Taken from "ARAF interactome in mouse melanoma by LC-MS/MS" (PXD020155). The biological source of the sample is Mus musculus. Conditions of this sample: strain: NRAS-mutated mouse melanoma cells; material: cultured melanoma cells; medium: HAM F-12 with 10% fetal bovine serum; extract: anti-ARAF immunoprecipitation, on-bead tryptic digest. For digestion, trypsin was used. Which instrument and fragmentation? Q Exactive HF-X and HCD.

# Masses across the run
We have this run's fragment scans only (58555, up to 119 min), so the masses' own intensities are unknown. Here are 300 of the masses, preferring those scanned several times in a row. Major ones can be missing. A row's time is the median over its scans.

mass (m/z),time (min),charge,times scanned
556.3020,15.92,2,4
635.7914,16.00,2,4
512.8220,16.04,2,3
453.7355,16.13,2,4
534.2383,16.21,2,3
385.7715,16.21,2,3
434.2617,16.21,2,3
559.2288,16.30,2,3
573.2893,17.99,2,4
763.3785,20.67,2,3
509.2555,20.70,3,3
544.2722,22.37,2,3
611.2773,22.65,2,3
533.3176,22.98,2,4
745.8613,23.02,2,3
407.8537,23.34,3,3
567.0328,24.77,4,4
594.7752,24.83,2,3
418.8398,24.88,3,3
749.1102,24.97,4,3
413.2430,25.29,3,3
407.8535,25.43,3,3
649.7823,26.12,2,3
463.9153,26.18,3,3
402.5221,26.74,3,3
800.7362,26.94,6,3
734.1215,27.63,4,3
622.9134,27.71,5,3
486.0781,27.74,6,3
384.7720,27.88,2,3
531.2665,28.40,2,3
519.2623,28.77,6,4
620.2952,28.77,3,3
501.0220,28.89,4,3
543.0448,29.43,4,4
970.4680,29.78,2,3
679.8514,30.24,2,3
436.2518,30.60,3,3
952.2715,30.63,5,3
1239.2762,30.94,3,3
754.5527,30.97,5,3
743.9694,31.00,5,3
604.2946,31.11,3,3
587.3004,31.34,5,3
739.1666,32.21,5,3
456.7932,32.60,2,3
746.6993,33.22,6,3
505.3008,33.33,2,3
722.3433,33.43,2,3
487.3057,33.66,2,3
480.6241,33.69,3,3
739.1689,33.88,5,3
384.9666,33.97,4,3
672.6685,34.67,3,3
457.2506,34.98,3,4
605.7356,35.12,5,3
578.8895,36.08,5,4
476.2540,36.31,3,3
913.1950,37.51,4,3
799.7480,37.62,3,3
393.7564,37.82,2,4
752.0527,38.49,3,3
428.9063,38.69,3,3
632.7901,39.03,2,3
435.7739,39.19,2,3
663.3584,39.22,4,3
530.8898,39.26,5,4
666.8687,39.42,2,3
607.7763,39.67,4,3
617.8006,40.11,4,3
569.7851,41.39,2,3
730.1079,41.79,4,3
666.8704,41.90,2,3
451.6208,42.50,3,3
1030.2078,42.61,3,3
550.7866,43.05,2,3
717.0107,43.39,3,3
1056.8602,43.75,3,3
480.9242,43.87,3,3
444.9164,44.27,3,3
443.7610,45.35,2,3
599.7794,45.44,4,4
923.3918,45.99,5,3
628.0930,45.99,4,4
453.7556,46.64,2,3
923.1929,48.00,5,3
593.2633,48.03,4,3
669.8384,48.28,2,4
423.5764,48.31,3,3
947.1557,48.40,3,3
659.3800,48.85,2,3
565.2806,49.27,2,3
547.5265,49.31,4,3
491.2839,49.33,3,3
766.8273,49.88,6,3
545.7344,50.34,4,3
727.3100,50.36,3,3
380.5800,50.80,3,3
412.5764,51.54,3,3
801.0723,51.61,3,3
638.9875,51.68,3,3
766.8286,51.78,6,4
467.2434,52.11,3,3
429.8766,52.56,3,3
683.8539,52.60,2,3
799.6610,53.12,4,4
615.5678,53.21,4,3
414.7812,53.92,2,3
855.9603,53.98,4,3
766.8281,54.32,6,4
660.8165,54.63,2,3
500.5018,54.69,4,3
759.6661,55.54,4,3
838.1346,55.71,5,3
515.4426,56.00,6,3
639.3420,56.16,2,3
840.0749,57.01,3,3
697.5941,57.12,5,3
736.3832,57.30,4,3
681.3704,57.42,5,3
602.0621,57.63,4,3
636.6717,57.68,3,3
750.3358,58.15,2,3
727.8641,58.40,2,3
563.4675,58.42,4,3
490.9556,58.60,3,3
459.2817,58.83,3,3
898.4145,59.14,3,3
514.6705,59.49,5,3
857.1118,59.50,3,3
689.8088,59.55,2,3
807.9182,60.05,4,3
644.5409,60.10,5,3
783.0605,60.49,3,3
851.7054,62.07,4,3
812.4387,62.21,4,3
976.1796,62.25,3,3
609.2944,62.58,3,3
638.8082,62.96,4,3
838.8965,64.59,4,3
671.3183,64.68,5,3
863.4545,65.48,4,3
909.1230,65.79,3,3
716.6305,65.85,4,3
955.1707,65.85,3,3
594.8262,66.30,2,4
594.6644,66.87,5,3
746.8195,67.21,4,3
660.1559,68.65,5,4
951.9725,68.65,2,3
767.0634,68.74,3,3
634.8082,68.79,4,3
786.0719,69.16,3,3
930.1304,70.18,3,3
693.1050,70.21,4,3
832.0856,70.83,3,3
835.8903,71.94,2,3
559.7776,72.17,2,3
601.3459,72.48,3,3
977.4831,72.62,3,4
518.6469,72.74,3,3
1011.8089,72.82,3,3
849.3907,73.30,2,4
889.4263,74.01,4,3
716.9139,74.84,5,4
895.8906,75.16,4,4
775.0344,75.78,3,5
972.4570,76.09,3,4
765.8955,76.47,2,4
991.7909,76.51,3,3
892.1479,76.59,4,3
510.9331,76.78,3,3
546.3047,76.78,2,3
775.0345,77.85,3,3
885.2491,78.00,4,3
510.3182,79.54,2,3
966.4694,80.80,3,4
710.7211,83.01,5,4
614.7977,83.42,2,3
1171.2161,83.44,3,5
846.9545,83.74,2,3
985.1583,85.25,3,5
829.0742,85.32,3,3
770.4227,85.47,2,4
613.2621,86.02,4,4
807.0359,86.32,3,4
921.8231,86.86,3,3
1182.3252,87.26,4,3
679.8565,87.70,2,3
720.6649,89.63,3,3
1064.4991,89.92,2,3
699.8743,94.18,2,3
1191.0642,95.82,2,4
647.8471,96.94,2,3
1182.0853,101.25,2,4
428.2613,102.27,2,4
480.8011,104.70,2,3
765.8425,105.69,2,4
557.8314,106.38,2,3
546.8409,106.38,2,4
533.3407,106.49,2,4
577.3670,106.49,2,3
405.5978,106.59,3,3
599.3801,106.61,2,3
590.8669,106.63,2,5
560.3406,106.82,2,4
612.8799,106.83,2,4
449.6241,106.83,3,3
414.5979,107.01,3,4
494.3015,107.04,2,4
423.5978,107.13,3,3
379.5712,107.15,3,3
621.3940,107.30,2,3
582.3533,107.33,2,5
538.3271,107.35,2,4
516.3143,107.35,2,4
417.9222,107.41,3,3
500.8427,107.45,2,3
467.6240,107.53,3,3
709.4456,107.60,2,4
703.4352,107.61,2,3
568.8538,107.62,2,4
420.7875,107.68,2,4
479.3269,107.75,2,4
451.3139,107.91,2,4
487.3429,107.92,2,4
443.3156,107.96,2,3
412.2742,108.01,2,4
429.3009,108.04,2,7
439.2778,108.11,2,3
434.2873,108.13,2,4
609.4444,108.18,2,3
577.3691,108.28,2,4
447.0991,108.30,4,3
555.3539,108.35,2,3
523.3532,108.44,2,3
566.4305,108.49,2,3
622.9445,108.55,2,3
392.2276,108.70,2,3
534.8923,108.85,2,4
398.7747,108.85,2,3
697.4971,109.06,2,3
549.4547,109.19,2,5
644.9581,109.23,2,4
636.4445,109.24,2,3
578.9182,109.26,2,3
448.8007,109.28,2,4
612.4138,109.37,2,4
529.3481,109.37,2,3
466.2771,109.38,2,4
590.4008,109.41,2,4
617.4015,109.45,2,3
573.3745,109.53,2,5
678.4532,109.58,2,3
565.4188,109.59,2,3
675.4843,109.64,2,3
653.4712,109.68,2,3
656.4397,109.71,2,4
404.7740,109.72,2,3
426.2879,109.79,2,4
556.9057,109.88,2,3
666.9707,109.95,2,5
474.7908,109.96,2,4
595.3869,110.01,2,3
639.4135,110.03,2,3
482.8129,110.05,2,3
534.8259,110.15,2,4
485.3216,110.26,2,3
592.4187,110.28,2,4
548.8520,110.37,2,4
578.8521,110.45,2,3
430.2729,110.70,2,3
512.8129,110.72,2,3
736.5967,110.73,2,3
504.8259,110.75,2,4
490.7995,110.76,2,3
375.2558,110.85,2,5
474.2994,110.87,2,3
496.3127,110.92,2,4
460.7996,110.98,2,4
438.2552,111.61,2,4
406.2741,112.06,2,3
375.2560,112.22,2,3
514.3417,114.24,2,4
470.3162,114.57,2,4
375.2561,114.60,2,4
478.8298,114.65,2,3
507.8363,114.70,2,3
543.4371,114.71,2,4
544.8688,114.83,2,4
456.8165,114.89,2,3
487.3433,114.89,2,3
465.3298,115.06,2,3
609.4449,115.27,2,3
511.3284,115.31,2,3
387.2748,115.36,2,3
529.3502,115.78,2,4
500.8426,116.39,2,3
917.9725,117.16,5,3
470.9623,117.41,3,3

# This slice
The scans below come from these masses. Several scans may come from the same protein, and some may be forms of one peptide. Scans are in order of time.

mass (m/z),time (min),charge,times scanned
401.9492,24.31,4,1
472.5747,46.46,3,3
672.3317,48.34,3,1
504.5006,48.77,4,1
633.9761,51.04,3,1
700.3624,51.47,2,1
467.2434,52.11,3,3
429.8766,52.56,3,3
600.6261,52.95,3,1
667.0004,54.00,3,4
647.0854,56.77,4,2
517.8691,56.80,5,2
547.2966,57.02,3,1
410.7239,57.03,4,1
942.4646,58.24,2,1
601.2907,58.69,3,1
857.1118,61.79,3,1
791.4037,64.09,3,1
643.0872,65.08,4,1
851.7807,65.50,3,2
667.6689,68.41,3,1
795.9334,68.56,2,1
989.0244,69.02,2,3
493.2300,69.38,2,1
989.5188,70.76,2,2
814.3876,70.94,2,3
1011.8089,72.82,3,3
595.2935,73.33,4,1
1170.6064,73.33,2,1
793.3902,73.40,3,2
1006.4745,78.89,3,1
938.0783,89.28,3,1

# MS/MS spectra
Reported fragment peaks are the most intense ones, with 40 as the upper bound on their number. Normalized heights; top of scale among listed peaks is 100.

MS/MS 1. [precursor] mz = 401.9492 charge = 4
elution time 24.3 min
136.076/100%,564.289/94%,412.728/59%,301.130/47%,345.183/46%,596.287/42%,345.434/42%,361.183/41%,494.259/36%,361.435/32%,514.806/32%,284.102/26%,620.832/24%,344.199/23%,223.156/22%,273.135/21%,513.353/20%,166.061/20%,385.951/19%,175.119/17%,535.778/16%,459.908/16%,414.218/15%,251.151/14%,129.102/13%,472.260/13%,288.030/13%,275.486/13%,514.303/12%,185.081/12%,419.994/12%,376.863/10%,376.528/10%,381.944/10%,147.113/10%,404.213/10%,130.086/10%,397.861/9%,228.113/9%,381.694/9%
Peptide candidates:
#1 YHLGM(+15.99)YHERINR - 0.99
Assignments: 136.076 -> imm Y; 564.289 -> y9-CH4SO++; 412.728 -> y6++; 301.130 -> b2; 596.287 -> y9++; 361.183 -> y11++++; 494.259 -> y7++; 361.435 -> y11++++ M+1; 344.199 -> y5++; 273.135 -> a2; 385.951 -> prec-CH4SO++++; 175.119 -> y1; 414.218 -> b3; 275.486 -> y6+++; 404.213 -> y6-NH3++; 397.861 -> y9+++

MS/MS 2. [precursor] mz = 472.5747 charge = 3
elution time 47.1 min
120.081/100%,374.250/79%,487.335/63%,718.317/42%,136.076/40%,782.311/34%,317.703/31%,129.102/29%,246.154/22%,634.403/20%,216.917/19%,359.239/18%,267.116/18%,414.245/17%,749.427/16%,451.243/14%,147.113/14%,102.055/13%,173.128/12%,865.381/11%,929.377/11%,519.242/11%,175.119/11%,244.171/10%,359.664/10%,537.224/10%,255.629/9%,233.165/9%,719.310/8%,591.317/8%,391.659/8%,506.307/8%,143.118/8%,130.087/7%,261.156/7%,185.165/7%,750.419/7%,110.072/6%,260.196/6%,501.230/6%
Peptide candidates:
#1 SM(+15.99)RFEDFLARK - 0.99
Assignments: 120.081 -> imm F; 374.250 -> y3; 487.335 -> y4; 718.317 -> b6-CH4SO; 782.311 -> b6; 317.703 -> y5++; 129.102 -> y1-H2O; 634.403 -> y5; 749.427 -> y6; 451.243 -> prec-CH4SO+++; 147.113 -> y1; 102.055 -> imm E; 865.381 -> b7-CH4SO; 929.377 -> b7; 244.171 -> y4++; 233.165 -> internal FL-CO; 591.317 -> y9++; 391.659 -> b6++; 130.087 -> y1-NH3; 261.156 -> internal FL

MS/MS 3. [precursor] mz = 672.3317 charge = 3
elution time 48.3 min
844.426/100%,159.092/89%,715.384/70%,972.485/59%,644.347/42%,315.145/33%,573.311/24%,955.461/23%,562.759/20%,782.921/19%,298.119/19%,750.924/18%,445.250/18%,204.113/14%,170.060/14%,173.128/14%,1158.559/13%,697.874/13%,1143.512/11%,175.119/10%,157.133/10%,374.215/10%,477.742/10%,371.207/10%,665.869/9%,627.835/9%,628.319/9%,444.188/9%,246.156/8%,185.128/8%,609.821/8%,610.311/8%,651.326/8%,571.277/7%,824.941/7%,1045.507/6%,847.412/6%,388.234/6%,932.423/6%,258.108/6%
Peptide candidates:
#1 SSEM(+15.99)GIENVILGM(+15.99)PHRGR - 0.60
#2 another sequence or form - 0.40
Assignments: 955.461 -> y17-H2O++; 782.921 -> y14++; 750.924 -> y14-CH4SO++; 697.874 -> y12++; 175.119 -> y1; 665.869 -> y12-CH4SO++; 388.234 -> y3

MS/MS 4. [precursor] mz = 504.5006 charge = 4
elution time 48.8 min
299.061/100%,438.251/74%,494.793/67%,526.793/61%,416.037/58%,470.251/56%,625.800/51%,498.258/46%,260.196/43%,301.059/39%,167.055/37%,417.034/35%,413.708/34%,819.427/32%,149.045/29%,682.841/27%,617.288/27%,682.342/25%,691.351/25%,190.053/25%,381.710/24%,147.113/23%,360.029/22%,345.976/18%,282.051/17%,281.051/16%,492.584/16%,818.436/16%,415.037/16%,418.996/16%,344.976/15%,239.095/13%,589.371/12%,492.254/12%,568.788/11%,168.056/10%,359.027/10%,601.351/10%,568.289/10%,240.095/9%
Peptide candidates:
#1 SSEM(+15.99)GIENVILGM(+15.99)PHRGR - 0.60
#2 another sequence or form - 0.40
Assignments: 438.251 -> y8-CH4SO++; 494.793 -> y9-CH4SO++; 526.793 -> y9++; 470.251 -> y8++; 413.708 -> y7++; 381.710 -> y7-CH4SO++

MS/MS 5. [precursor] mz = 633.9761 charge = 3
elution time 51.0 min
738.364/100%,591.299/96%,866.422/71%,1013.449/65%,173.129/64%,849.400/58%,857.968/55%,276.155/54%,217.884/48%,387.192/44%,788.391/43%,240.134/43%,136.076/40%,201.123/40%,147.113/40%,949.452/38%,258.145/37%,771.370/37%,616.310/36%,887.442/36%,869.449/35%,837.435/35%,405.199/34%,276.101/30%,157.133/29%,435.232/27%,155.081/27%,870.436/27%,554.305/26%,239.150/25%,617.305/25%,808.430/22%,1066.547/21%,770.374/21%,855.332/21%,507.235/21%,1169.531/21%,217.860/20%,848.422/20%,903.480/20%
Peptide candidates:
#1 QKFETPGVM(+15.99)QFSVEEK - 0.99
Assignments: 738.364 -> y6; 591.299 -> y5; 866.422 -> y7; 1013.449 -> y8; 849.400 -> y7-NH3; 276.155 -> y2; 387.192 -> y3-H2O; 788.391 -> b7; 240.134 -> b2-NH3; 147.113 -> y1; 258.145 -> y2-H2O; 771.370 -> b7-NH3; 616.310 -> b5-H2O; 869.449 -> b8-H2O; 405.199 -> y3; 276.101 -> internal M(+15.99)Q; 435.232 -> b8-H2O++; 155.081 -> internal PG; 870.436 -> b8-NH3; 239.150 -> b2-H2O; 770.374 -> b7-H2O; 507.235 -> y8++; 1169.531 -> y10; 848.422 -> y7-H2O

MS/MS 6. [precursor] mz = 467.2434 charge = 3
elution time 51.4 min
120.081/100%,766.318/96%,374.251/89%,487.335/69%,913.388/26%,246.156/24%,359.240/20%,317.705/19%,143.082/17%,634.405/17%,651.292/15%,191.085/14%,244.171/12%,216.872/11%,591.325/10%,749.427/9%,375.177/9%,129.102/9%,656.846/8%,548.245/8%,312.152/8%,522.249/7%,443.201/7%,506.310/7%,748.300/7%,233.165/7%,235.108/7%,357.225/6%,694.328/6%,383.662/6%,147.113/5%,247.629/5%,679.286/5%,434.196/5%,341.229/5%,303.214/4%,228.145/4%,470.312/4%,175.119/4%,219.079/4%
Compared with scan 2, the neutral mass is about 15.99 Da lighter. Shared peaks include scan 2's y1, y3, y4, y4++, y5, y5++, y6 and y9++. Moved by the same mass, divided by the ion's charge: scan 2's b6 to 766.318, b6++ to 383.662, b7 to 913.388.
Peptide candidates:
#1 SMRFEDFLARK - 0.99
Assignments: 120.081 -> imm F; 766.318 -> b6; 374.251 -> y3; 487.335 -> y4; 913.388 -> b7; 317.705 -> y5++; 634.405 -> y5; 651.292 -> b5; 191.085 -> a2; 244.171 -> y4++; 591.325 -> y9++; 749.427 -> y6; 375.177 -> b3; 129.102 -> y1-H2O; 656.846 -> y10++; 548.245 -> internal RFED; 522.249 -> b4; 357.225 -> y3-NH3; 383.662 -> b6++; 147.113 -> y1; 341.229 -> internal LAR; 303.214 -> y2; 228.145 -> internal AR; 470.312 -> y4-NH3; 219.079 -> b2

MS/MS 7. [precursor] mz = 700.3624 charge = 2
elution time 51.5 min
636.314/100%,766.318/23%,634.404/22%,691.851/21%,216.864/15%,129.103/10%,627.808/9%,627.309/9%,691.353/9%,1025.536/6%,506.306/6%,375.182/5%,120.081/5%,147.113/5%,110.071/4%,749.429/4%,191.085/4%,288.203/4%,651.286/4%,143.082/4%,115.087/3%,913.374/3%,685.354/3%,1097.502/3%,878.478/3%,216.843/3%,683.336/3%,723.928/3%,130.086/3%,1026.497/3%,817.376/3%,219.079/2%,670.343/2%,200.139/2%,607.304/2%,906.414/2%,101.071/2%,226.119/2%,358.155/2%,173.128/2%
Same neutral mass as scan 6, in a different charge state and at about the same time. Recurring here: scan 6's b2, b3, b5, b6, b7, y1, y5 and y6.
Peptide candidates:
#1 SMRFEDFLARK - 0.99
Assignments: 766.318 -> b6; 634.404 -> y5; 691.851 -> prec-NH3++; 129.103 -> y1-H2O; 627.808 -> b10++ M+1; 627.309 -> b10++; 691.353 -> prec-H2O++; 1025.536 -> y8; 375.182 -> b3; 120.081 -> imm F; 147.113 -> y1; 749.429 -> y6; 191.085 -> a2; 651.286 -> b5; 913.374 -> b7; 1097.502 -> b9; 878.478 -> y7; 130.086 -> y1-NH3; 219.079 -> b2; 358.155 -> b3-NH3

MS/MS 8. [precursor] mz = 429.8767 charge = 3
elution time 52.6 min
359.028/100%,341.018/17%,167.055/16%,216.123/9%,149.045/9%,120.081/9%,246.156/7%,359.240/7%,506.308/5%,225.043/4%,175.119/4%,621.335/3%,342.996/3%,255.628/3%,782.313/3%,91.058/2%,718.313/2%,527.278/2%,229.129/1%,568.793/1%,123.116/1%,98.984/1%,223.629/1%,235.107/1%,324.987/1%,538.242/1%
Relative to scan 2, this peptide measures about 128.09 Da lighter. Shared peaks include that scan's b6. Shifted by that mass, divided by the ion's charge: that scan's y3 to 246.156 (y2 here), y4 to 359.240 (y3 here), y5 to 506.308 (y4 here), y6 to 621.335 (y5 here), y9++ to 527.278 (y8++ here).
Peptide candidates:
#1 SM(+15.99)RFEDFLAR - 0.99
Assignments: 120.081 -> imm F; 246.156 -> y2; 359.240 -> y3; 506.308 -> y4; 175.119 -> y1; 621.335 -> y5; 782.313 -> b6; 718.313 -> b6-CH4SO; 527.278 -> y8++; 229.129 -> y2-NH3; 538.242 -> b4

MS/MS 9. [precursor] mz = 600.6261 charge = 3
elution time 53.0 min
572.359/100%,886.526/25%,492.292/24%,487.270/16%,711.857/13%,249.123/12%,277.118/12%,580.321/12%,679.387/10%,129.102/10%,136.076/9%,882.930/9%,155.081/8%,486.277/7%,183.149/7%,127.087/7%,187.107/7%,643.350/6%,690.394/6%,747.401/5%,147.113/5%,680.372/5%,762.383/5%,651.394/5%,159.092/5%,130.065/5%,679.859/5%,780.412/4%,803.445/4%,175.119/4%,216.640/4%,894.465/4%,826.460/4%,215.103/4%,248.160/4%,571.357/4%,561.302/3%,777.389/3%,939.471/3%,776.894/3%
Peptide candidates:
#1 FETPGVM(+15.99)QFSVEEKR - 0.90
Assignments: 711.857 -> y12++; 249.123 -> a2; 277.118 -> b2; 747.401 -> y6; 762.383 -> y13++; 679.859 -> y12-CH4SO++; 175.119 -> y1; 894.465 -> y7; 561.302 -> y4

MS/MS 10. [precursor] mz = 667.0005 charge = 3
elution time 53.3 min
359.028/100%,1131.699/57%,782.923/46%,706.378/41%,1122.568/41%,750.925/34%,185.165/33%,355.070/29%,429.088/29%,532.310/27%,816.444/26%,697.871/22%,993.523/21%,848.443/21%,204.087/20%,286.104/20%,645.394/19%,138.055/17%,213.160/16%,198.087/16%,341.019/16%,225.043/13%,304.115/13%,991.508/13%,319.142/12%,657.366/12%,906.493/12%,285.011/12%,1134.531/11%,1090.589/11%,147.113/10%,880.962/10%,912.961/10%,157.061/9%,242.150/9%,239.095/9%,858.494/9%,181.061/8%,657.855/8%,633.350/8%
Peptide candidates:
#1 SSEMGIENVILGM(+15.99)PHRGR - 0.90
Assignments: 782.923 -> y14++; 750.925 -> y14-CH4SO++; 816.444 -> y15-CH4SO++; 697.871 -> y12++; 848.443 -> y15++; 286.104 -> b3-H2O; 304.115 -> b3; 880.962 -> y16-CH4SO++; 912.961 -> y16++; 157.061 -> b2-H2O; 633.350 -> y11++
Likely co-fragmented peptide: VIESSIPVEYAK (2+, m/z 667.86): 147.113 -> y1; 213.160 -> b2; 706.378 -> y6; 906.493 -> y8; 993.523 -> y9; 1122.568 -> y10

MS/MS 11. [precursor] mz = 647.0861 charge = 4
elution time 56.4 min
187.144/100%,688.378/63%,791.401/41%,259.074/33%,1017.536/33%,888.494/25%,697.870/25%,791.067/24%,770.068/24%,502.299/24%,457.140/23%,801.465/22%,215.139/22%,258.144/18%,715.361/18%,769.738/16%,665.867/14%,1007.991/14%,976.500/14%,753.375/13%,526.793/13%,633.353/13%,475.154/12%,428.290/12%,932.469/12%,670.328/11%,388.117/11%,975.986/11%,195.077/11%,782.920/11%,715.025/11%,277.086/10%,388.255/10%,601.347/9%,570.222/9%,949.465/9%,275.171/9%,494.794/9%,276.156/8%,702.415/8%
Against scan 10, this peptide measures about 586.34 Da heavier. Shared peaks include that scan's y11++, y12++ and y14++.
Peptide candidates:
#1 TIIDKSSEM(+15.99)GIENVILGM(+15.99)PHRGR - 0.90
Assignments: 187.144 -> a2; 791.401 -> y21+++ M+1; 697.870 -> y12++; 791.067 -> y21+++; 215.139 -> b2; 715.361 -> y19+++ M+1; 665.867 -> y12-CH4SO++; 1007.991 -> y18++; 753.375 -> y20+++; 526.793 -> y9++; 633.353 -> y11++; 782.920 -> y14++; 715.025 -> y19+++; 601.347 -> y11-CH4SO++; 494.794 -> y9-CH4SO++

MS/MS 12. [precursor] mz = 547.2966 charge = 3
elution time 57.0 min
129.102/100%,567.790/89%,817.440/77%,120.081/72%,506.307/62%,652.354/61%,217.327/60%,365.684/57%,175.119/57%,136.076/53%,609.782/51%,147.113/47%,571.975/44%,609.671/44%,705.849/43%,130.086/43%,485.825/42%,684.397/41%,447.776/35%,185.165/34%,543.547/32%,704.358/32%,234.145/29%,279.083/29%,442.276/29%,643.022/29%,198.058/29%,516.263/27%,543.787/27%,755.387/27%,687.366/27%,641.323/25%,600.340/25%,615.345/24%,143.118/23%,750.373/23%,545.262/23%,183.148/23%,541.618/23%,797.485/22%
Peptide candidates:
#1 LVRSMRFEDFLAR - 0.90
Assignments: 567.790 -> b9++; 120.081 -> imm F; 506.307 -> y4; 175.119 -> y1; 705.849 -> y11-NH3++; 185.165 -> a2; 755.387 -> y12-NH3++; 641.323 -> b10++; 750.373 -> y6; 541.618 -> prec-NH3+++

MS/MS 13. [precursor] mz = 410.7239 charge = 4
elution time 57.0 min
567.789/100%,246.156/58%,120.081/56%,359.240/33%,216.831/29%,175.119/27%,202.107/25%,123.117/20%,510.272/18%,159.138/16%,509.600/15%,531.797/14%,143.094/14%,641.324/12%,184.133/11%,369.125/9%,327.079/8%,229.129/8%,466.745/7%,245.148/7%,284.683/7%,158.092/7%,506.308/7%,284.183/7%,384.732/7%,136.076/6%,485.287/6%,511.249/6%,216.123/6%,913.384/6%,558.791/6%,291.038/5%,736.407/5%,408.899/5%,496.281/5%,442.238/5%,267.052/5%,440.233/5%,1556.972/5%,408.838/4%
The same neutral mass as scan 12, at another charge and at about the same time. Recurring here: that scan's b9++, b10++, y1 and y4.
Peptide candidates:
#1 LVRSMRFEDFLAR - 0.99
Assignments: 567.789 -> b9++; 246.156 -> y2; 120.081 -> imm F; 359.240 -> y3; 175.119 -> y1; 510.272 -> b8++; 509.600 -> y12+++; 641.324 -> b10++; 229.129 -> y2-NH3; 158.092 -> y1-NH3; 506.308 -> y4

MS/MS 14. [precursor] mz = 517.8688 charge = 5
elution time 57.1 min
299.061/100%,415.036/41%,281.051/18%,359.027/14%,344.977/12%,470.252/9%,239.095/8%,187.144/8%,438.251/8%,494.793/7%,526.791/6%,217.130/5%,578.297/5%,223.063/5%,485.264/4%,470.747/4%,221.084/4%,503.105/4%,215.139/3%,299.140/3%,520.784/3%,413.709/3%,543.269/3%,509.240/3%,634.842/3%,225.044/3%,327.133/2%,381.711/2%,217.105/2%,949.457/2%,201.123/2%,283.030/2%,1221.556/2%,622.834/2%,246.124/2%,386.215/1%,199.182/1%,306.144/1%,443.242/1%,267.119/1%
Peptide candidates:
#1 TIIDKSSEM(+15.99)GIENVILGM(+15.99)PHRGR - 0.60
#2 another sequence or form - 0.40
Assignments: 470.252 -> y8++; 187.144 -> a2; 438.251 -> y8-CH4SO++; 494.793 -> y9-CH4SO++; 526.791 -> y9++; 215.139 -> b2; 413.709 -> y7++; 381.711 -> y7-CH4SO++; 443.242 -> b4

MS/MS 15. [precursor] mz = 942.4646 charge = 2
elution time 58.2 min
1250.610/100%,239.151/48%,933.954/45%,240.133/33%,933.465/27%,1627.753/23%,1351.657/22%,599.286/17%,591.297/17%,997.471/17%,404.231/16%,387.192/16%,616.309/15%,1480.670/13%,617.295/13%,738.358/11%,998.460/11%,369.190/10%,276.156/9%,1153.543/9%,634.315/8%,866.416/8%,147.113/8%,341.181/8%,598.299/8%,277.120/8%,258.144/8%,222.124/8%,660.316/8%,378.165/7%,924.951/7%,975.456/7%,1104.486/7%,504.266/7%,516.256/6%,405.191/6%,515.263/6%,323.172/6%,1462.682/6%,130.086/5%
Against scan 5, this peptide measures about 15.99 Da lighter. The peaks in common include that scan's y1, y2, y3, y5, y6 and y7. Shifted by that mass: that scan's y8 to 997.471, y10 to 1153.543.
Peptide candidates:
#1 QKFETPGVMQFSVEEK - 0.99
Assignments: 1250.610 -> y11; 239.151 -> b2-H2O; 933.954 -> prec-NH3++; 240.133 -> b2-NH3; 933.465 -> prec-H2O++; 1627.753 -> y14; 1351.657 -> y12; 591.297 -> y5; 997.471 -> y8; 404.231 -> b3; 387.192 -> y3-H2O; 616.309 -> b5-H2O; 1480.670 -> y13; 617.295 -> b5-NH3; 738.358 -> y6; 276.156 -> y2; 1153.543 -> y10; 634.315 -> b5; 866.416 -> y7; 147.113 -> y1; 277.120 -> internal FE; 258.144 -> y2-H2O; 660.316 -> internal PGVMQF; 378.165 -> internal FET; 504.266 -> y4; 405.191 -> y3; 515.263 -> b4-H2O; 1462.682 -> b13-NH3; 130.086 -> y1-NH3

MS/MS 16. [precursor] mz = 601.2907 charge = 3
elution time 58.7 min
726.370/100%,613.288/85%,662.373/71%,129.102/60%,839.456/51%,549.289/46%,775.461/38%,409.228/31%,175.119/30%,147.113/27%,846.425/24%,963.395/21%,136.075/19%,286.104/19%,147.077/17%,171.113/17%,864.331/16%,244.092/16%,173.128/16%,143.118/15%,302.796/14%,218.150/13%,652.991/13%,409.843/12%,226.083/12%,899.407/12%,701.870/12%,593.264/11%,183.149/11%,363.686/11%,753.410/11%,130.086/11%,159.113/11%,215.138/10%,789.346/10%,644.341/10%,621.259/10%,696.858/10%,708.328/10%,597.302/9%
Peptide candidates:
#1 SSEM(+15.99)GIENVILGM(+15.99)PHR - 0.90
Assignments: 726.370 -> y6; 613.288 -> y5; 662.373 -> y6-CH4SO; 839.456 -> y7; 549.289 -> y5-CH4SO; 775.461 -> y7-CH4SO; 409.228 -> y3; 175.119 -> y1; 963.395 -> b9; 286.104 -> b3-H2O; 147.077 -> a2; 171.113 -> internal GI; 864.331 -> b8; 244.092 -> internal EN; 143.118 -> internal GI-CO; 226.083 -> internal EN-H2O; 899.407 -> b9-CH4SO; 363.686 -> y6++; 621.259 -> b6

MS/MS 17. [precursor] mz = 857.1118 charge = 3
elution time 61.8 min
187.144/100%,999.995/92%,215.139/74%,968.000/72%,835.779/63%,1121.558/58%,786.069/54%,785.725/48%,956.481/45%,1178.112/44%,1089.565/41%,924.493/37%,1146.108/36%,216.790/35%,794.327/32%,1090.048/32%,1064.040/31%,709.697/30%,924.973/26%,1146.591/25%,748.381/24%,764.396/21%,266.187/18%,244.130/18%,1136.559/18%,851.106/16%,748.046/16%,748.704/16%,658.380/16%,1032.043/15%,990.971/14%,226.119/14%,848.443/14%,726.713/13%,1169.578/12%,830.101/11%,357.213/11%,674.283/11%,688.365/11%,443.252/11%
Compared with scan 11, the neutral mass is about 16.00 Da lighter. Recurring here: scan 11's b2. Shifted by that mass, divided by the ion's charge: that scan's y18++ to 999.995, y20+++ to 748.046.
Peptide candidates:
#1 TIIDKSSEM(+15.99)GIENVILGMPHRGR - 0.55
#2 TIIDKSSEMGIENVILGM(+15.99)PHRGR - 0.35
Assignments, taking the likeliest candidate: 187.144 -> a2; 999.995 -> y18++; 215.139 -> b2; 968.000 -> y18-CH4SO++; 835.779 -> prec-CH4SO+++; 1121.558 -> y20++; 956.481 -> y17++; 1178.112 -> y21++; 1089.565 -> y20-CH4SO++; 1146.108 -> y21-CH4SO++; 1064.040 -> y19++; 748.381 -> y20+++ M+1; 244.130 -> internal DK; 851.106 -> prec-H2O+++; 748.046 -> y20+++; 658.380 -> b6; 1032.043 -> y19-CH4SO++; 848.443 -> y15++; 357.213 -> internal IDK; 443.252 -> b4

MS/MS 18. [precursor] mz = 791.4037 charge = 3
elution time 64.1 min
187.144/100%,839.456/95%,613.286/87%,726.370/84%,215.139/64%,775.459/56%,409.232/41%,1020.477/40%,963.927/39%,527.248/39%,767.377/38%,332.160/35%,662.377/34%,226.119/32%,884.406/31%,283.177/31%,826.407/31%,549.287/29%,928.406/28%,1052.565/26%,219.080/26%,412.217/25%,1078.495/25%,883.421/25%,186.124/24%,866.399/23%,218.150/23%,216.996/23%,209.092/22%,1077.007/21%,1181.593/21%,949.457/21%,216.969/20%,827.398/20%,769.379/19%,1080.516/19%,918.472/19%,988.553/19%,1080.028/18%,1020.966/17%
Compared with scan 16, this peptide measures about 570.34 Da heavier. Shared peaks include that scan's y3, y5, y6 and y7.
Peptide candidates:
#1 TIIDKSSEM(+15.99)GIENVILGM(+15.99)PHR - 0.90
Assignments: 187.144 -> a2; 839.456 -> y7; 613.286 -> y5; 726.370 -> y6; 215.139 -> b2; 775.459 -> y7-CH4SO; 409.232 -> y3; 767.377 -> b14++; 549.287 -> y5-CH4SO; 1052.565 -> y9; 1078.495 -> b10; 1181.593 -> y10

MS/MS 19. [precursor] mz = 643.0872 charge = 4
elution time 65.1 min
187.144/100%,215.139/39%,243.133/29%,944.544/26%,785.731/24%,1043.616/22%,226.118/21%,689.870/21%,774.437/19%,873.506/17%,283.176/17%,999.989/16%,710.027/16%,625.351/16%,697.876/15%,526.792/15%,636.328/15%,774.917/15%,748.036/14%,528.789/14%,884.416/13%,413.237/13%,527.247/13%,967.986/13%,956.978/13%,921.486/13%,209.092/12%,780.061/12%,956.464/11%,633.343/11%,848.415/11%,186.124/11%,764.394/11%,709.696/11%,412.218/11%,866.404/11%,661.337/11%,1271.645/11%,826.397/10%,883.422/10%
Peptide candidates:
#1 TIIDKSSEM(+15.99)GIENVILGMPHRGR - 0.50
#2 TIIDKSSEMGIENVILGM(+15.99)PHRGR - 0.40
Assignments, taking the likeliest candidate: 187.144 -> a2; 215.139 -> b2; 785.731 -> y21+++; 689.870 -> y12++; 999.989 -> y18++; 710.027 -> y19+++ M+1; 625.351 -> y11++; 774.917 -> y14++; 748.036 -> y20+++; 967.986 -> y18-CH4SO++; 780.061 -> b21+++; 956.464 -> y17++; 709.696 -> y19+++

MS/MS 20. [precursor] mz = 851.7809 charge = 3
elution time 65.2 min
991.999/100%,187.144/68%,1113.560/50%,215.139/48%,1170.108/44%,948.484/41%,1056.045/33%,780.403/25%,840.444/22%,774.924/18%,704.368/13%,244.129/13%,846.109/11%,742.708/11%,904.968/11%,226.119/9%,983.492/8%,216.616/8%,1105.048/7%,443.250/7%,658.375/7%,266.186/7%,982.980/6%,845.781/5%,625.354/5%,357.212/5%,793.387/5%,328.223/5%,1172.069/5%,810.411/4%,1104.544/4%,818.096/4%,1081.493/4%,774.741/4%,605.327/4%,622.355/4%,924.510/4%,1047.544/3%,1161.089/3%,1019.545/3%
Relative to scan 11, this peptide measures about 31.99 Da lighter. Recurring here: scan 11's b2. Moved by the same mass, divided by the ion's charge: scan 11's y18++ to 991.999, y20+++ to 742.708, y21+++ to 780.403.
Peptide candidates:
#1 TIIDKSSEMGIENVILGMPHRGR - 0.99
Assignments: 991.999 -> y18++; 187.144 -> a2; 1113.560 -> y20++; 215.139 -> b2; 1170.108 -> y21++; 948.484 -> y17++; 1056.045 -> y19++; 780.403 -> y21+++; 840.444 -> y15++; 774.924 -> y14++; 244.129 -> internal DK; 846.109 -> prec-NH3+++; 742.708 -> y20+++; 904.968 -> y16++; 983.492 -> y18-NH3++; 1105.048 -> y20-NH3++; 443.250 -> b4; 658.375 -> b6; 845.781 -> prec-H2O+++; 625.354 -> y11++; 357.212 -> internal IDK; 793.387 -> y7-NH3; 328.223 -> b3; 810.411 -> y7; 818.096 -> y22+++; 605.327 -> y5-NH3; 622.355 -> y5; 1161.089 -> y21-H2O++

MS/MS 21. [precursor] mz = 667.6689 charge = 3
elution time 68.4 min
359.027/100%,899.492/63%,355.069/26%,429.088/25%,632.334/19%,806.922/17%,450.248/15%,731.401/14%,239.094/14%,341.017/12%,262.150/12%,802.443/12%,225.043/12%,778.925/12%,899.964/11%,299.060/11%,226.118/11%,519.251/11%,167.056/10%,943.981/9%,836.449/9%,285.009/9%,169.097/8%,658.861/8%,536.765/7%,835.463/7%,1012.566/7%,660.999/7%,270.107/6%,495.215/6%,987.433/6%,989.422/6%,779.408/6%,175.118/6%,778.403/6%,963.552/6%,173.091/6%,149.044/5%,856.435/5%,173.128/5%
Peptide candidates:
#1 EASVGPAQPQLPAVLQESR and an aluminium ion in place of three protons (+23.958 Da), position not fixed by the fragments - 0.90
Assignments: 899.492 -> y8; 632.334 -> y5; 450.248 -> y8++; 731.401 -> y6; 262.150 -> y2; 802.443 -> y7; 225.043 -> b2; 226.118 -> internal GPA; 519.251 -> y4; 1012.566 -> y9; 989.422 -> b10; 175.118 -> y1

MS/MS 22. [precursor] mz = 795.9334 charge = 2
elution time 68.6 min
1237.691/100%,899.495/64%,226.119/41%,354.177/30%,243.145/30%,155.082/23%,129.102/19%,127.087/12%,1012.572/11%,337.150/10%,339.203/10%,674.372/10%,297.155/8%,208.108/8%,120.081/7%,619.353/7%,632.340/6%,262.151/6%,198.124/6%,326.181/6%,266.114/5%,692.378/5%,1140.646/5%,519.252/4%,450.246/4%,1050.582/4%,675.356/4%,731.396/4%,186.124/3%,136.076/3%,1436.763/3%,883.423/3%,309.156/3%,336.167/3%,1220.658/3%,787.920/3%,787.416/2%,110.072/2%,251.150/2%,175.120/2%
Relative to scan 21, the neutral mass is about 410.13 Da lighter. Shared peaks include scan 21's y1, y2, y4, y5, y6, y8, y8++ and y9.
Peptide candidates:
#1 GPAQPQLPAVLQESR - 0.99
Assignments: 1237.691 -> y11; 899.495 -> y8; 226.119 -> b3; 354.177 -> b4; 155.082 -> b2; 127.087 -> a2; 1012.572 -> y9; 337.150 -> b4-NH3; 339.203 -> internal PQL; 674.372 -> b7-H2O; 297.155 -> internal PAQ; 208.108 -> b3-H2O; 619.353 -> y11++; 632.340 -> y5; 262.151 -> y2; 198.124 -> a3; 326.181 -> a4; 692.378 -> b7; 1140.646 -> y10; 519.252 -> y4; 450.246 -> y8++; 675.356 -> b7-NH3; 731.396 -> y6; 1436.763 -> y13; 336.167 -> b4-H2O; 1220.658 -> y11-NH3; 787.920 -> prec-NH3++ M+1; 787.416 -> prec-NH3++; 175.120 -> y1

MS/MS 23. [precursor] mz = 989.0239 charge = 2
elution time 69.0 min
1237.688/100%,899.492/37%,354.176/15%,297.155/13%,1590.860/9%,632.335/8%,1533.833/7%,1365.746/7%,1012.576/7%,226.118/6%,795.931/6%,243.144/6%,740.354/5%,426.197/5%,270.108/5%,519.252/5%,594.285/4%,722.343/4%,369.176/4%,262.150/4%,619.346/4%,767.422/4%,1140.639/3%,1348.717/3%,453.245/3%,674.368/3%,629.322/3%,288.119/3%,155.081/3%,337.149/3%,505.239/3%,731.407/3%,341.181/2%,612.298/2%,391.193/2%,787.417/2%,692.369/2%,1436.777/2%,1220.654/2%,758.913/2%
Against scan 21, the neutral mass is about 23.95 Da lighter. Shared peaks include that scan's y2, y4, y5, y6, y8 and y9.
Peptide candidates:
#1 EASVGPAQPQLPAVLQESR - 0.99
Assignments: 1237.688 -> y11; 899.492 -> y8; 354.176 -> internal QPQ; 297.155 -> internal PAQ; 1590.860 -> y15; 632.335 -> y5; 1533.833 -> y14; 1365.746 -> y12; 1012.576 -> y9; 226.118 -> internal QP; 795.931 -> y15++; 740.354 -> b8; 426.197 -> b5-H2O; 270.108 -> b3-H2O; 519.252 -> y4; 594.285 -> b7-H2O; 722.343 -> b8-H2O; 369.176 -> b4-H2O; 262.150 -> y2; 619.346 -> y11++; 767.422 -> y14++; 1140.639 -> y10; 1348.717 -> y12-NH3; 674.368 -> y12-H2O++; 288.119 -> b3; 155.081 -> internal GP; 731.407 -> y6; 341.181 -> internal SVGP; 612.298 -> b7; 391.193 -> y3; 787.417 -> y15-NH3++; 1436.777 -> y13; 1220.654 -> y11-NH3; 758.913 -> y14-NH3++

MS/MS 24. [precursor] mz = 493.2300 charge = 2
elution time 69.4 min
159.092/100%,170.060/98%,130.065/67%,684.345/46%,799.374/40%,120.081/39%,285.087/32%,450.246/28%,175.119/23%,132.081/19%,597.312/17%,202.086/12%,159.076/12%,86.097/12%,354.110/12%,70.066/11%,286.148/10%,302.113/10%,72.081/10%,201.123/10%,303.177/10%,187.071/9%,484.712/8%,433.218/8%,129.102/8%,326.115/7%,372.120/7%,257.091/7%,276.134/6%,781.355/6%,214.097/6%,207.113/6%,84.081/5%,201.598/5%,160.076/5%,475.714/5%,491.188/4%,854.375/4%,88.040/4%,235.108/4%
Peptide candidates:
#1 WDSFFQR - 0.99
Assignments: 159.092 -> imm W; 684.345 -> y5; 799.374 -> y6; 120.081 -> imm F; 450.246 -> y3; 175.119 -> y1; 597.312 -> y4; 286.148 -> y2-NH3; 302.113 -> b2; 303.177 -> y2; 484.712 -> prec-NH3++; 433.218 -> y3-NH3; 276.134 -> internal FQ; 781.355 -> y6-H2O; 207.113 -> internal SF-CO; 88.040 -> imm D; 235.108 -> internal SF

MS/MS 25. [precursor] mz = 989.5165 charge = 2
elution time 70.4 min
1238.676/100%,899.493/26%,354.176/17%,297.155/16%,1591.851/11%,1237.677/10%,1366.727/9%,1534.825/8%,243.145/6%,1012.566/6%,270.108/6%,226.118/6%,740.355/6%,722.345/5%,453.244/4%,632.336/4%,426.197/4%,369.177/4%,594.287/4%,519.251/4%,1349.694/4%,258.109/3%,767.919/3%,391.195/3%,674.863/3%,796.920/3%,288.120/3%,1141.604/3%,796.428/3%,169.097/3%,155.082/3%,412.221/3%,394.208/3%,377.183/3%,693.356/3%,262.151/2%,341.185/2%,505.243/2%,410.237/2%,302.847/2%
Relative to scan 23, this peptide measures about 0.99 Da heavier. Shared peaks include that scan's b3, b8, y2, y3, y4, y5, y8 and y9. Shifted by that mass, divided by the ion's charge: scan 23's y10 to 1141.604, y11 to 1238.676, y12 to 1366.727, y14 to 1534.825, y14++ to 767.919.
Peptide candidates:
#1 EASVGPAQPQ(+0.98)LPAVLQESR - 0.99
Assignments: 1238.676 -> y11; 899.493 -> y8; 354.176 -> internal GPAQ; 297.155 -> internal PAQ; 1591.851 -> y15; 1366.727 -> y12; 1534.825 -> y14; 1012.566 -> y9; 270.108 -> b3-H2O; 226.118 -> internal QP; 740.355 -> b8; 722.345 -> b8-H2O; 632.336 -> y5; 426.197 -> b5-H2O; 369.177 -> b4-H2O; 594.287 -> b7-H2O; 519.251 -> y4; 1349.694 -> y12-NH3; 258.109 -> internal QE; 767.919 -> y14++; 391.195 -> y3; 674.863 -> y12-H2O++; 288.120 -> b3; 1141.604 -> y10; 796.428 -> y15++; 169.097 -> internal PA; 155.082 -> internal GP; 394.208 -> internal PAQP; 262.151 -> y2

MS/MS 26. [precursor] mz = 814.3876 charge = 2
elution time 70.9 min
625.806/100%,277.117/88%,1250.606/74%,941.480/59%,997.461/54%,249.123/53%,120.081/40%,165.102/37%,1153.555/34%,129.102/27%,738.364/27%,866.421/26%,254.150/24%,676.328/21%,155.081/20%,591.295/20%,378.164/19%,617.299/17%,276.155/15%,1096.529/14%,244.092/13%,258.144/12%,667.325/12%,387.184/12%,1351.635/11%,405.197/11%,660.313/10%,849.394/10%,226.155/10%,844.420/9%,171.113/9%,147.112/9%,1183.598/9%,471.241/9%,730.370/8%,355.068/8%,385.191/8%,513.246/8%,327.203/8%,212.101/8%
Against scan 15, the neutral mass is about 256.15 Da lighter. Shared peaks include that scan's y2, y3, y5, y6, y7, y8, y10 and y11. Moved by the same mass: that scan's b5 to 378.164 (b3 here).
Peptide candidates:
#1 FETPGVMQFSVEEK - 0.99
Assignments: 625.806 -> y11++; 277.117 -> b2; 1250.606 -> y11; 997.461 -> y8; 249.123 -> a2; 120.081 -> imm F; 1153.555 -> y10; 129.102 -> y1-H2O; 738.364 -> y6; 866.421 -> y7; 254.150 -> internal PGV; 676.328 -> y12++; 155.081 -> internal PG; 591.295 -> y5; 378.164 -> b3; 276.155 -> y2; 1096.529 -> y9; 258.144 -> y2-H2O; 667.325 -> y12-H2O++; 387.184 -> y3-H2O; 405.197 -> y3; 660.313 -> internal PGVMQF; 849.394 -> y7-NH3; 147.112 -> y1; 385.191 -> internal PGVM; 513.246 -> internal PGVMQ

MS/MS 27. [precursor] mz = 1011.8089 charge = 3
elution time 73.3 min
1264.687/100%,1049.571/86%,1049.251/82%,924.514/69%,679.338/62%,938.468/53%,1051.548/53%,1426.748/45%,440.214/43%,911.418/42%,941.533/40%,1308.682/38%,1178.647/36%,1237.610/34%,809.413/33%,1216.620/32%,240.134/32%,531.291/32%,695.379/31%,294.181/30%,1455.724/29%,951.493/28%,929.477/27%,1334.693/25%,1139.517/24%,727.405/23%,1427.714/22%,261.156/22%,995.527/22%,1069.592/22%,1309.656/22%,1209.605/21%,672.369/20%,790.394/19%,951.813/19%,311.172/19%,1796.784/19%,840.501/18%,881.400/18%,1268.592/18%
Peptide candidates:
#1 SRSGVSSSYVEEM(+15.99)YFAWLENPQSVHK - 0.90
Assignments: 938.468 -> y8; 1051.548 -> y9; 911.418 -> b9; 1308.682 -> y11; 1237.610 -> y10; 809.413 -> y7; 695.379 -> y6; 1455.724 -> y12; 1139.517 -> b11; 1796.784 -> b16; 1268.592 -> b12

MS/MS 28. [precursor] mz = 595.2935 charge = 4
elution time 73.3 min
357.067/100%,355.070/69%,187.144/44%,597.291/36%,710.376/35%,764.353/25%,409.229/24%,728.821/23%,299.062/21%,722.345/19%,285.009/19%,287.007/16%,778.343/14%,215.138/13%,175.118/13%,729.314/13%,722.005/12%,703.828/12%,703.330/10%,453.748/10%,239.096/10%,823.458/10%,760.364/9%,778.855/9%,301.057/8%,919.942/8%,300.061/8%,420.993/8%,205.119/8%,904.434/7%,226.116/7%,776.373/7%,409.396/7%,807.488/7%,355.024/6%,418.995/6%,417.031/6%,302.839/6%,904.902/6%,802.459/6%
Peptide candidates:
#1 TIIDKSSEMGIENVILGMPHR, carrying a calcium ion in place of two protons (+37.947 Da) at an undetermined site - 0.40
#2 another sequence or form - 0.60
Assignments: 187.144 -> a2; 597.291 -> y5; 710.376 -> y6; 409.229 -> y3; 728.821 -> b13++; 722.345 -> y19+++ M+1; 778.343 -> b14++; 215.138 -> b2; 175.118 -> y1; 722.005 -> y19+++; 823.458 -> y7; 919.942 -> b17++; 205.119 -> y3++

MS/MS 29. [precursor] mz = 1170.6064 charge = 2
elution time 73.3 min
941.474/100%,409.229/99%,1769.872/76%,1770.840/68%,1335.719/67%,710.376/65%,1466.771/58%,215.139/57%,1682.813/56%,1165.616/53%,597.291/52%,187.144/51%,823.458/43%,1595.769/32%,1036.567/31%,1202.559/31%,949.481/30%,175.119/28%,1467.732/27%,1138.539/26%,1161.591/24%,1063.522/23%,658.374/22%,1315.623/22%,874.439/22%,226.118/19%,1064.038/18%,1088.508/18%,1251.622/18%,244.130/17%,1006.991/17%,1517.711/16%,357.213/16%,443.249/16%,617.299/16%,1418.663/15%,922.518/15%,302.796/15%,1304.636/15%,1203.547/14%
Relative to scan 20, the neutral mass is about 213.12 Da lighter. The peaks in common include scan 20's b2, b4 and b6. Moved by the same mass, divided by the ion's charge: that scan's y5 to 409.229 (y3 here), y7 to 597.291 (y5 here), y19++ to 949.481 (y17++ here), y20++ to 1006.991 (y18++ here).
Peptide candidates:
#1 TIIDKSSEMGIENVILGMPHR - 0.99
Assignments: 409.229 -> y3; 1769.872 -> y16; 1335.719 -> y12; 710.376 -> y6; 1466.771 -> y13; 215.139 -> b2; 1682.813 -> y15; 1165.616 -> y10; 597.291 -> y5; 187.144 -> a2; 823.458 -> y7; 1036.567 -> y9; 949.481 -> y17++; 175.119 -> y1; 1161.591 -> prec-H2O++; 1063.522 -> y19++; 658.374 -> b6; 874.439 -> b8; 244.130 -> internal DK; 1006.991 -> y18++; 357.213 -> internal IDK; 443.249 -> b4; 1418.663 -> b13; 922.518 -> y8; 1304.636 -> b12

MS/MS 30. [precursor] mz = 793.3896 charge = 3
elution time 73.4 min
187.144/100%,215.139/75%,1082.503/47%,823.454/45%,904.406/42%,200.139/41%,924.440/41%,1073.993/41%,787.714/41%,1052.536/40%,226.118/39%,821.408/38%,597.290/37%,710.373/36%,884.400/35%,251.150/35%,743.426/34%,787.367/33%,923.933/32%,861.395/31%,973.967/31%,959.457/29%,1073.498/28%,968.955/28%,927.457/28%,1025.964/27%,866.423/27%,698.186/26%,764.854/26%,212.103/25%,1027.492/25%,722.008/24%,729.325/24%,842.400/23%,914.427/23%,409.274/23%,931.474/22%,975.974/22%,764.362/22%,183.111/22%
Peptide candidates:
#1 TIIDKSSEMGIENVILGMPHR plus a calcium ion in place of two protons (+37.947 Da), site not determined - 0.40
#2 another sequence or form - 0.60
Assignments: 187.144 -> a2; 215.139 -> b2; 1082.503 -> y19++; 823.454 -> y7; 904.406 -> y16++; 1073.993 -> y19-NH3++; 787.714 -> prec-NH3+++; 597.290 -> y5; 710.373 -> y6; 959.457 -> y17-H2O++; 1073.498 -> y19-H2O++; 1025.964 -> y18++; 722.008 -> y19+++

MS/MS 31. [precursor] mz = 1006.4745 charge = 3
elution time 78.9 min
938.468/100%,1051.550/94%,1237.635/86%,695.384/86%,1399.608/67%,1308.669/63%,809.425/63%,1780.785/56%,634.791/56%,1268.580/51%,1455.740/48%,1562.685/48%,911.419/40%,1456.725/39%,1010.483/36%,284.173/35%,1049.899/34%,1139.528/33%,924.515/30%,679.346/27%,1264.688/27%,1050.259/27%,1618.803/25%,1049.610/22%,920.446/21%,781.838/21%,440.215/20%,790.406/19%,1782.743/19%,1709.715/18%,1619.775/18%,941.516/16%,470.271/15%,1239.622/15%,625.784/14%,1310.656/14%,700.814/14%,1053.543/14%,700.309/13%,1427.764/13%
Compared with scan 27, this peptide measures about 16.00 Da lighter. Recurring here: that scan's b12, y6, y7, y8, y9, y10, y11 and y12. Shifted by that mass: that scan's b16 to 1780.785.
Peptide candidates:
#1 SRSGVSSSYVEEMYFAWLENPQSVHK - 0.99
Assignments: 938.468 -> y8; 1051.550 -> y9; 1237.635 -> y10; 695.384 -> y6; 1399.608 -> b13; 1308.669 -> y11; 809.425 -> y7; 1780.785 -> b16; 634.791 -> b12++; 1268.580 -> b12; 1455.740 -> y12; 1562.685 -> b14; 911.419 -> b9; 1010.483 -> b10; 284.173 -> y2; 1139.528 -> b11; 1618.803 -> y13; 920.446 -> y8-H2O; 781.838 -> b14++; 470.271 -> y4; 625.784 -> b12-H2O++; 700.814 -> b13++ M+1; 700.309 -> b13++

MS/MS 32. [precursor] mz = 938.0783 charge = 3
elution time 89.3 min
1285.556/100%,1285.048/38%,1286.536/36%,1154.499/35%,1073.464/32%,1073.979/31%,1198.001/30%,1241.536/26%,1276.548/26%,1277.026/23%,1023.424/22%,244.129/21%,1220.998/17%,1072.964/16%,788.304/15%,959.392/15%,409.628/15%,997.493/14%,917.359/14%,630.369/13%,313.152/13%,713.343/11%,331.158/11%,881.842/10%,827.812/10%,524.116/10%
Peptide candidates:
#1 SGVSSSYVEEMYFAWLENPQSVHK and a calcium ion in place of two protons (+37.947 Da), position not fixed by the fragments - 0.40
#2 another sequence or form - 0.60
Assignments: 1285.556 -> y21++ M+1; 1285.048 -> y21++; 1154.499 -> y18++; 1073.464 -> y17++ M+1; 1198.001 -> y19++; 1241.536 -> y20++; 1276.548 -> y21-NH3++; 1023.424 -> y16++; 244.129 -> b3; 1072.964 -> y17++; 313.152 -> b4-H2O; 331.158 -> b4

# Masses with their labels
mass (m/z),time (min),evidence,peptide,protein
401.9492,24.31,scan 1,YHLGM(+15.99)YHERINR,Ogdhl
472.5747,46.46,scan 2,SM(+15.99)RFEDFLARK,Ogdhl
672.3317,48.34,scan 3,SSEM(+15.99)GIENVILGM(+15.99)PHRGR (uncertain),"Ogdhl, if the peptide is right"
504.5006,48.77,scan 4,SSEM(+15.99)GIENVILGM(+15.99)PHRGR (uncertain),"Ogdhl, if the peptide is right"
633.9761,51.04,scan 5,QKFETPGVM(+15.99)QFSVEEK,Ogdhl
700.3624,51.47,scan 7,SMRFEDFLARK,Ogdhl
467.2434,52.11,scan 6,SMRFEDFLARK,Ogdhl
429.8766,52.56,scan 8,SM(+15.99)RFEDFLAR,Ogdhl
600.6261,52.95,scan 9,FETPGVM(+15.99)QFSVEEKR,Ogdhl
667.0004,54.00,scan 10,SSEMGIENVILGM(+15.99)PHRGR,Ogdhl
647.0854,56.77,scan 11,TIIDKSSEM(+15.99)GIENVILGM(+15.99)PHRGR,Ogdhl
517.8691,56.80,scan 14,TIIDKSSEM(+15.99)GIENVILGM(+15.99)PHRGR (uncertain),"Ogdhl, if the peptide is right"
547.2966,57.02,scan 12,LVRSMRFEDFLAR,Ogdhl
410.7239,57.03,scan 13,LVRSMRFEDFLAR,Ogdhl
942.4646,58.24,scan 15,QKFETPGVMQFSVEEK,Ogdhl
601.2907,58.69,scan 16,SSEM(+15.99)GIENVILGM(+15.99)PHR,Ogdhl
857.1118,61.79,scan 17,TIIDKSSEM(+15.99)GIENVILGMPHRGR (site uncertain),Ogdhl
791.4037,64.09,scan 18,TIIDKSSEM(+15.99)GIENVILGM(+15.99)PHR,Ogdhl
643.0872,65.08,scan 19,TIIDKSSEM(+15.99)GIENVILGMPHRGR (site uncertain),Ogdhl
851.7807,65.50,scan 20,TIIDKSSEMGIENVILGMPHRGR,Ogdhl
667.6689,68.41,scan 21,"EASVGPAQPQLPAVLQESR, carrying an aluminium ion in place of three protons (+23.958 Da) at an undetermined site",Ogdhl
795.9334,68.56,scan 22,GPAQPQLPAVLQESR,Ogdhl
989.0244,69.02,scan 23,EASVGPAQPQLPAVLQESR,Ogdhl
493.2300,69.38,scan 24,WDSFFQR,Ogdhl
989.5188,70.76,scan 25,EASVGPAQPQ(+0.98)LPAVLQESR,Ogdhl
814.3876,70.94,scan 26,FETPGVMQFSVEEK,Ogdhl
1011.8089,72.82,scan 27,SRSGVSSSYVEEM(+15.99)YFAWLENPQSVHK,Ogdhl
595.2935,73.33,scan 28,"TIIDKSSEMGIENVILGMPHR and a calcium ion in place of two protons (+37.947 Da), position not fixed by the fragments (only a guess)","Ogdhl, if the peptide is right"
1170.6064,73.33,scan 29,TIIDKSSEMGIENVILGMPHR,Ogdhl
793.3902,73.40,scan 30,"TIIDKSSEMGIENVILGMPHR plus a calcium ion in place of two protons (+37.947 Da), site not determined (only a guess)","Ogdhl, if the peptide is right"
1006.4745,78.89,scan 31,SRSGVSSSYVEEMYFAWLENPQSVHK,Ogdhl
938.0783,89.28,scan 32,SGVSSSYVEEMYFAWLENPQSVHK + a calcium ion in place of two protons (+37.947 Da) (site open) (only a guess),"Ogdhl, if the peptide is right"

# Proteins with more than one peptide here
- Scans 1, 2, 5, 6, 7, 8, 9, 10, 11, 12, 13, 15, 16, 17, 18, 19, 20, 21, 22, 23, 24, 25, 26, 27, 29 and 31: 15 peptides of 2-oxoglutarate dehydrogenase-like, mitochondrial (Ogdhl, B2RXT3). These scans cover residues 43-68, 70-76, 80-98, 223-239, 245-258, 279-301 and 336-347 of its 1010 residues. Scans 3, 4, 14, 28, 30 and 32 may belong here too.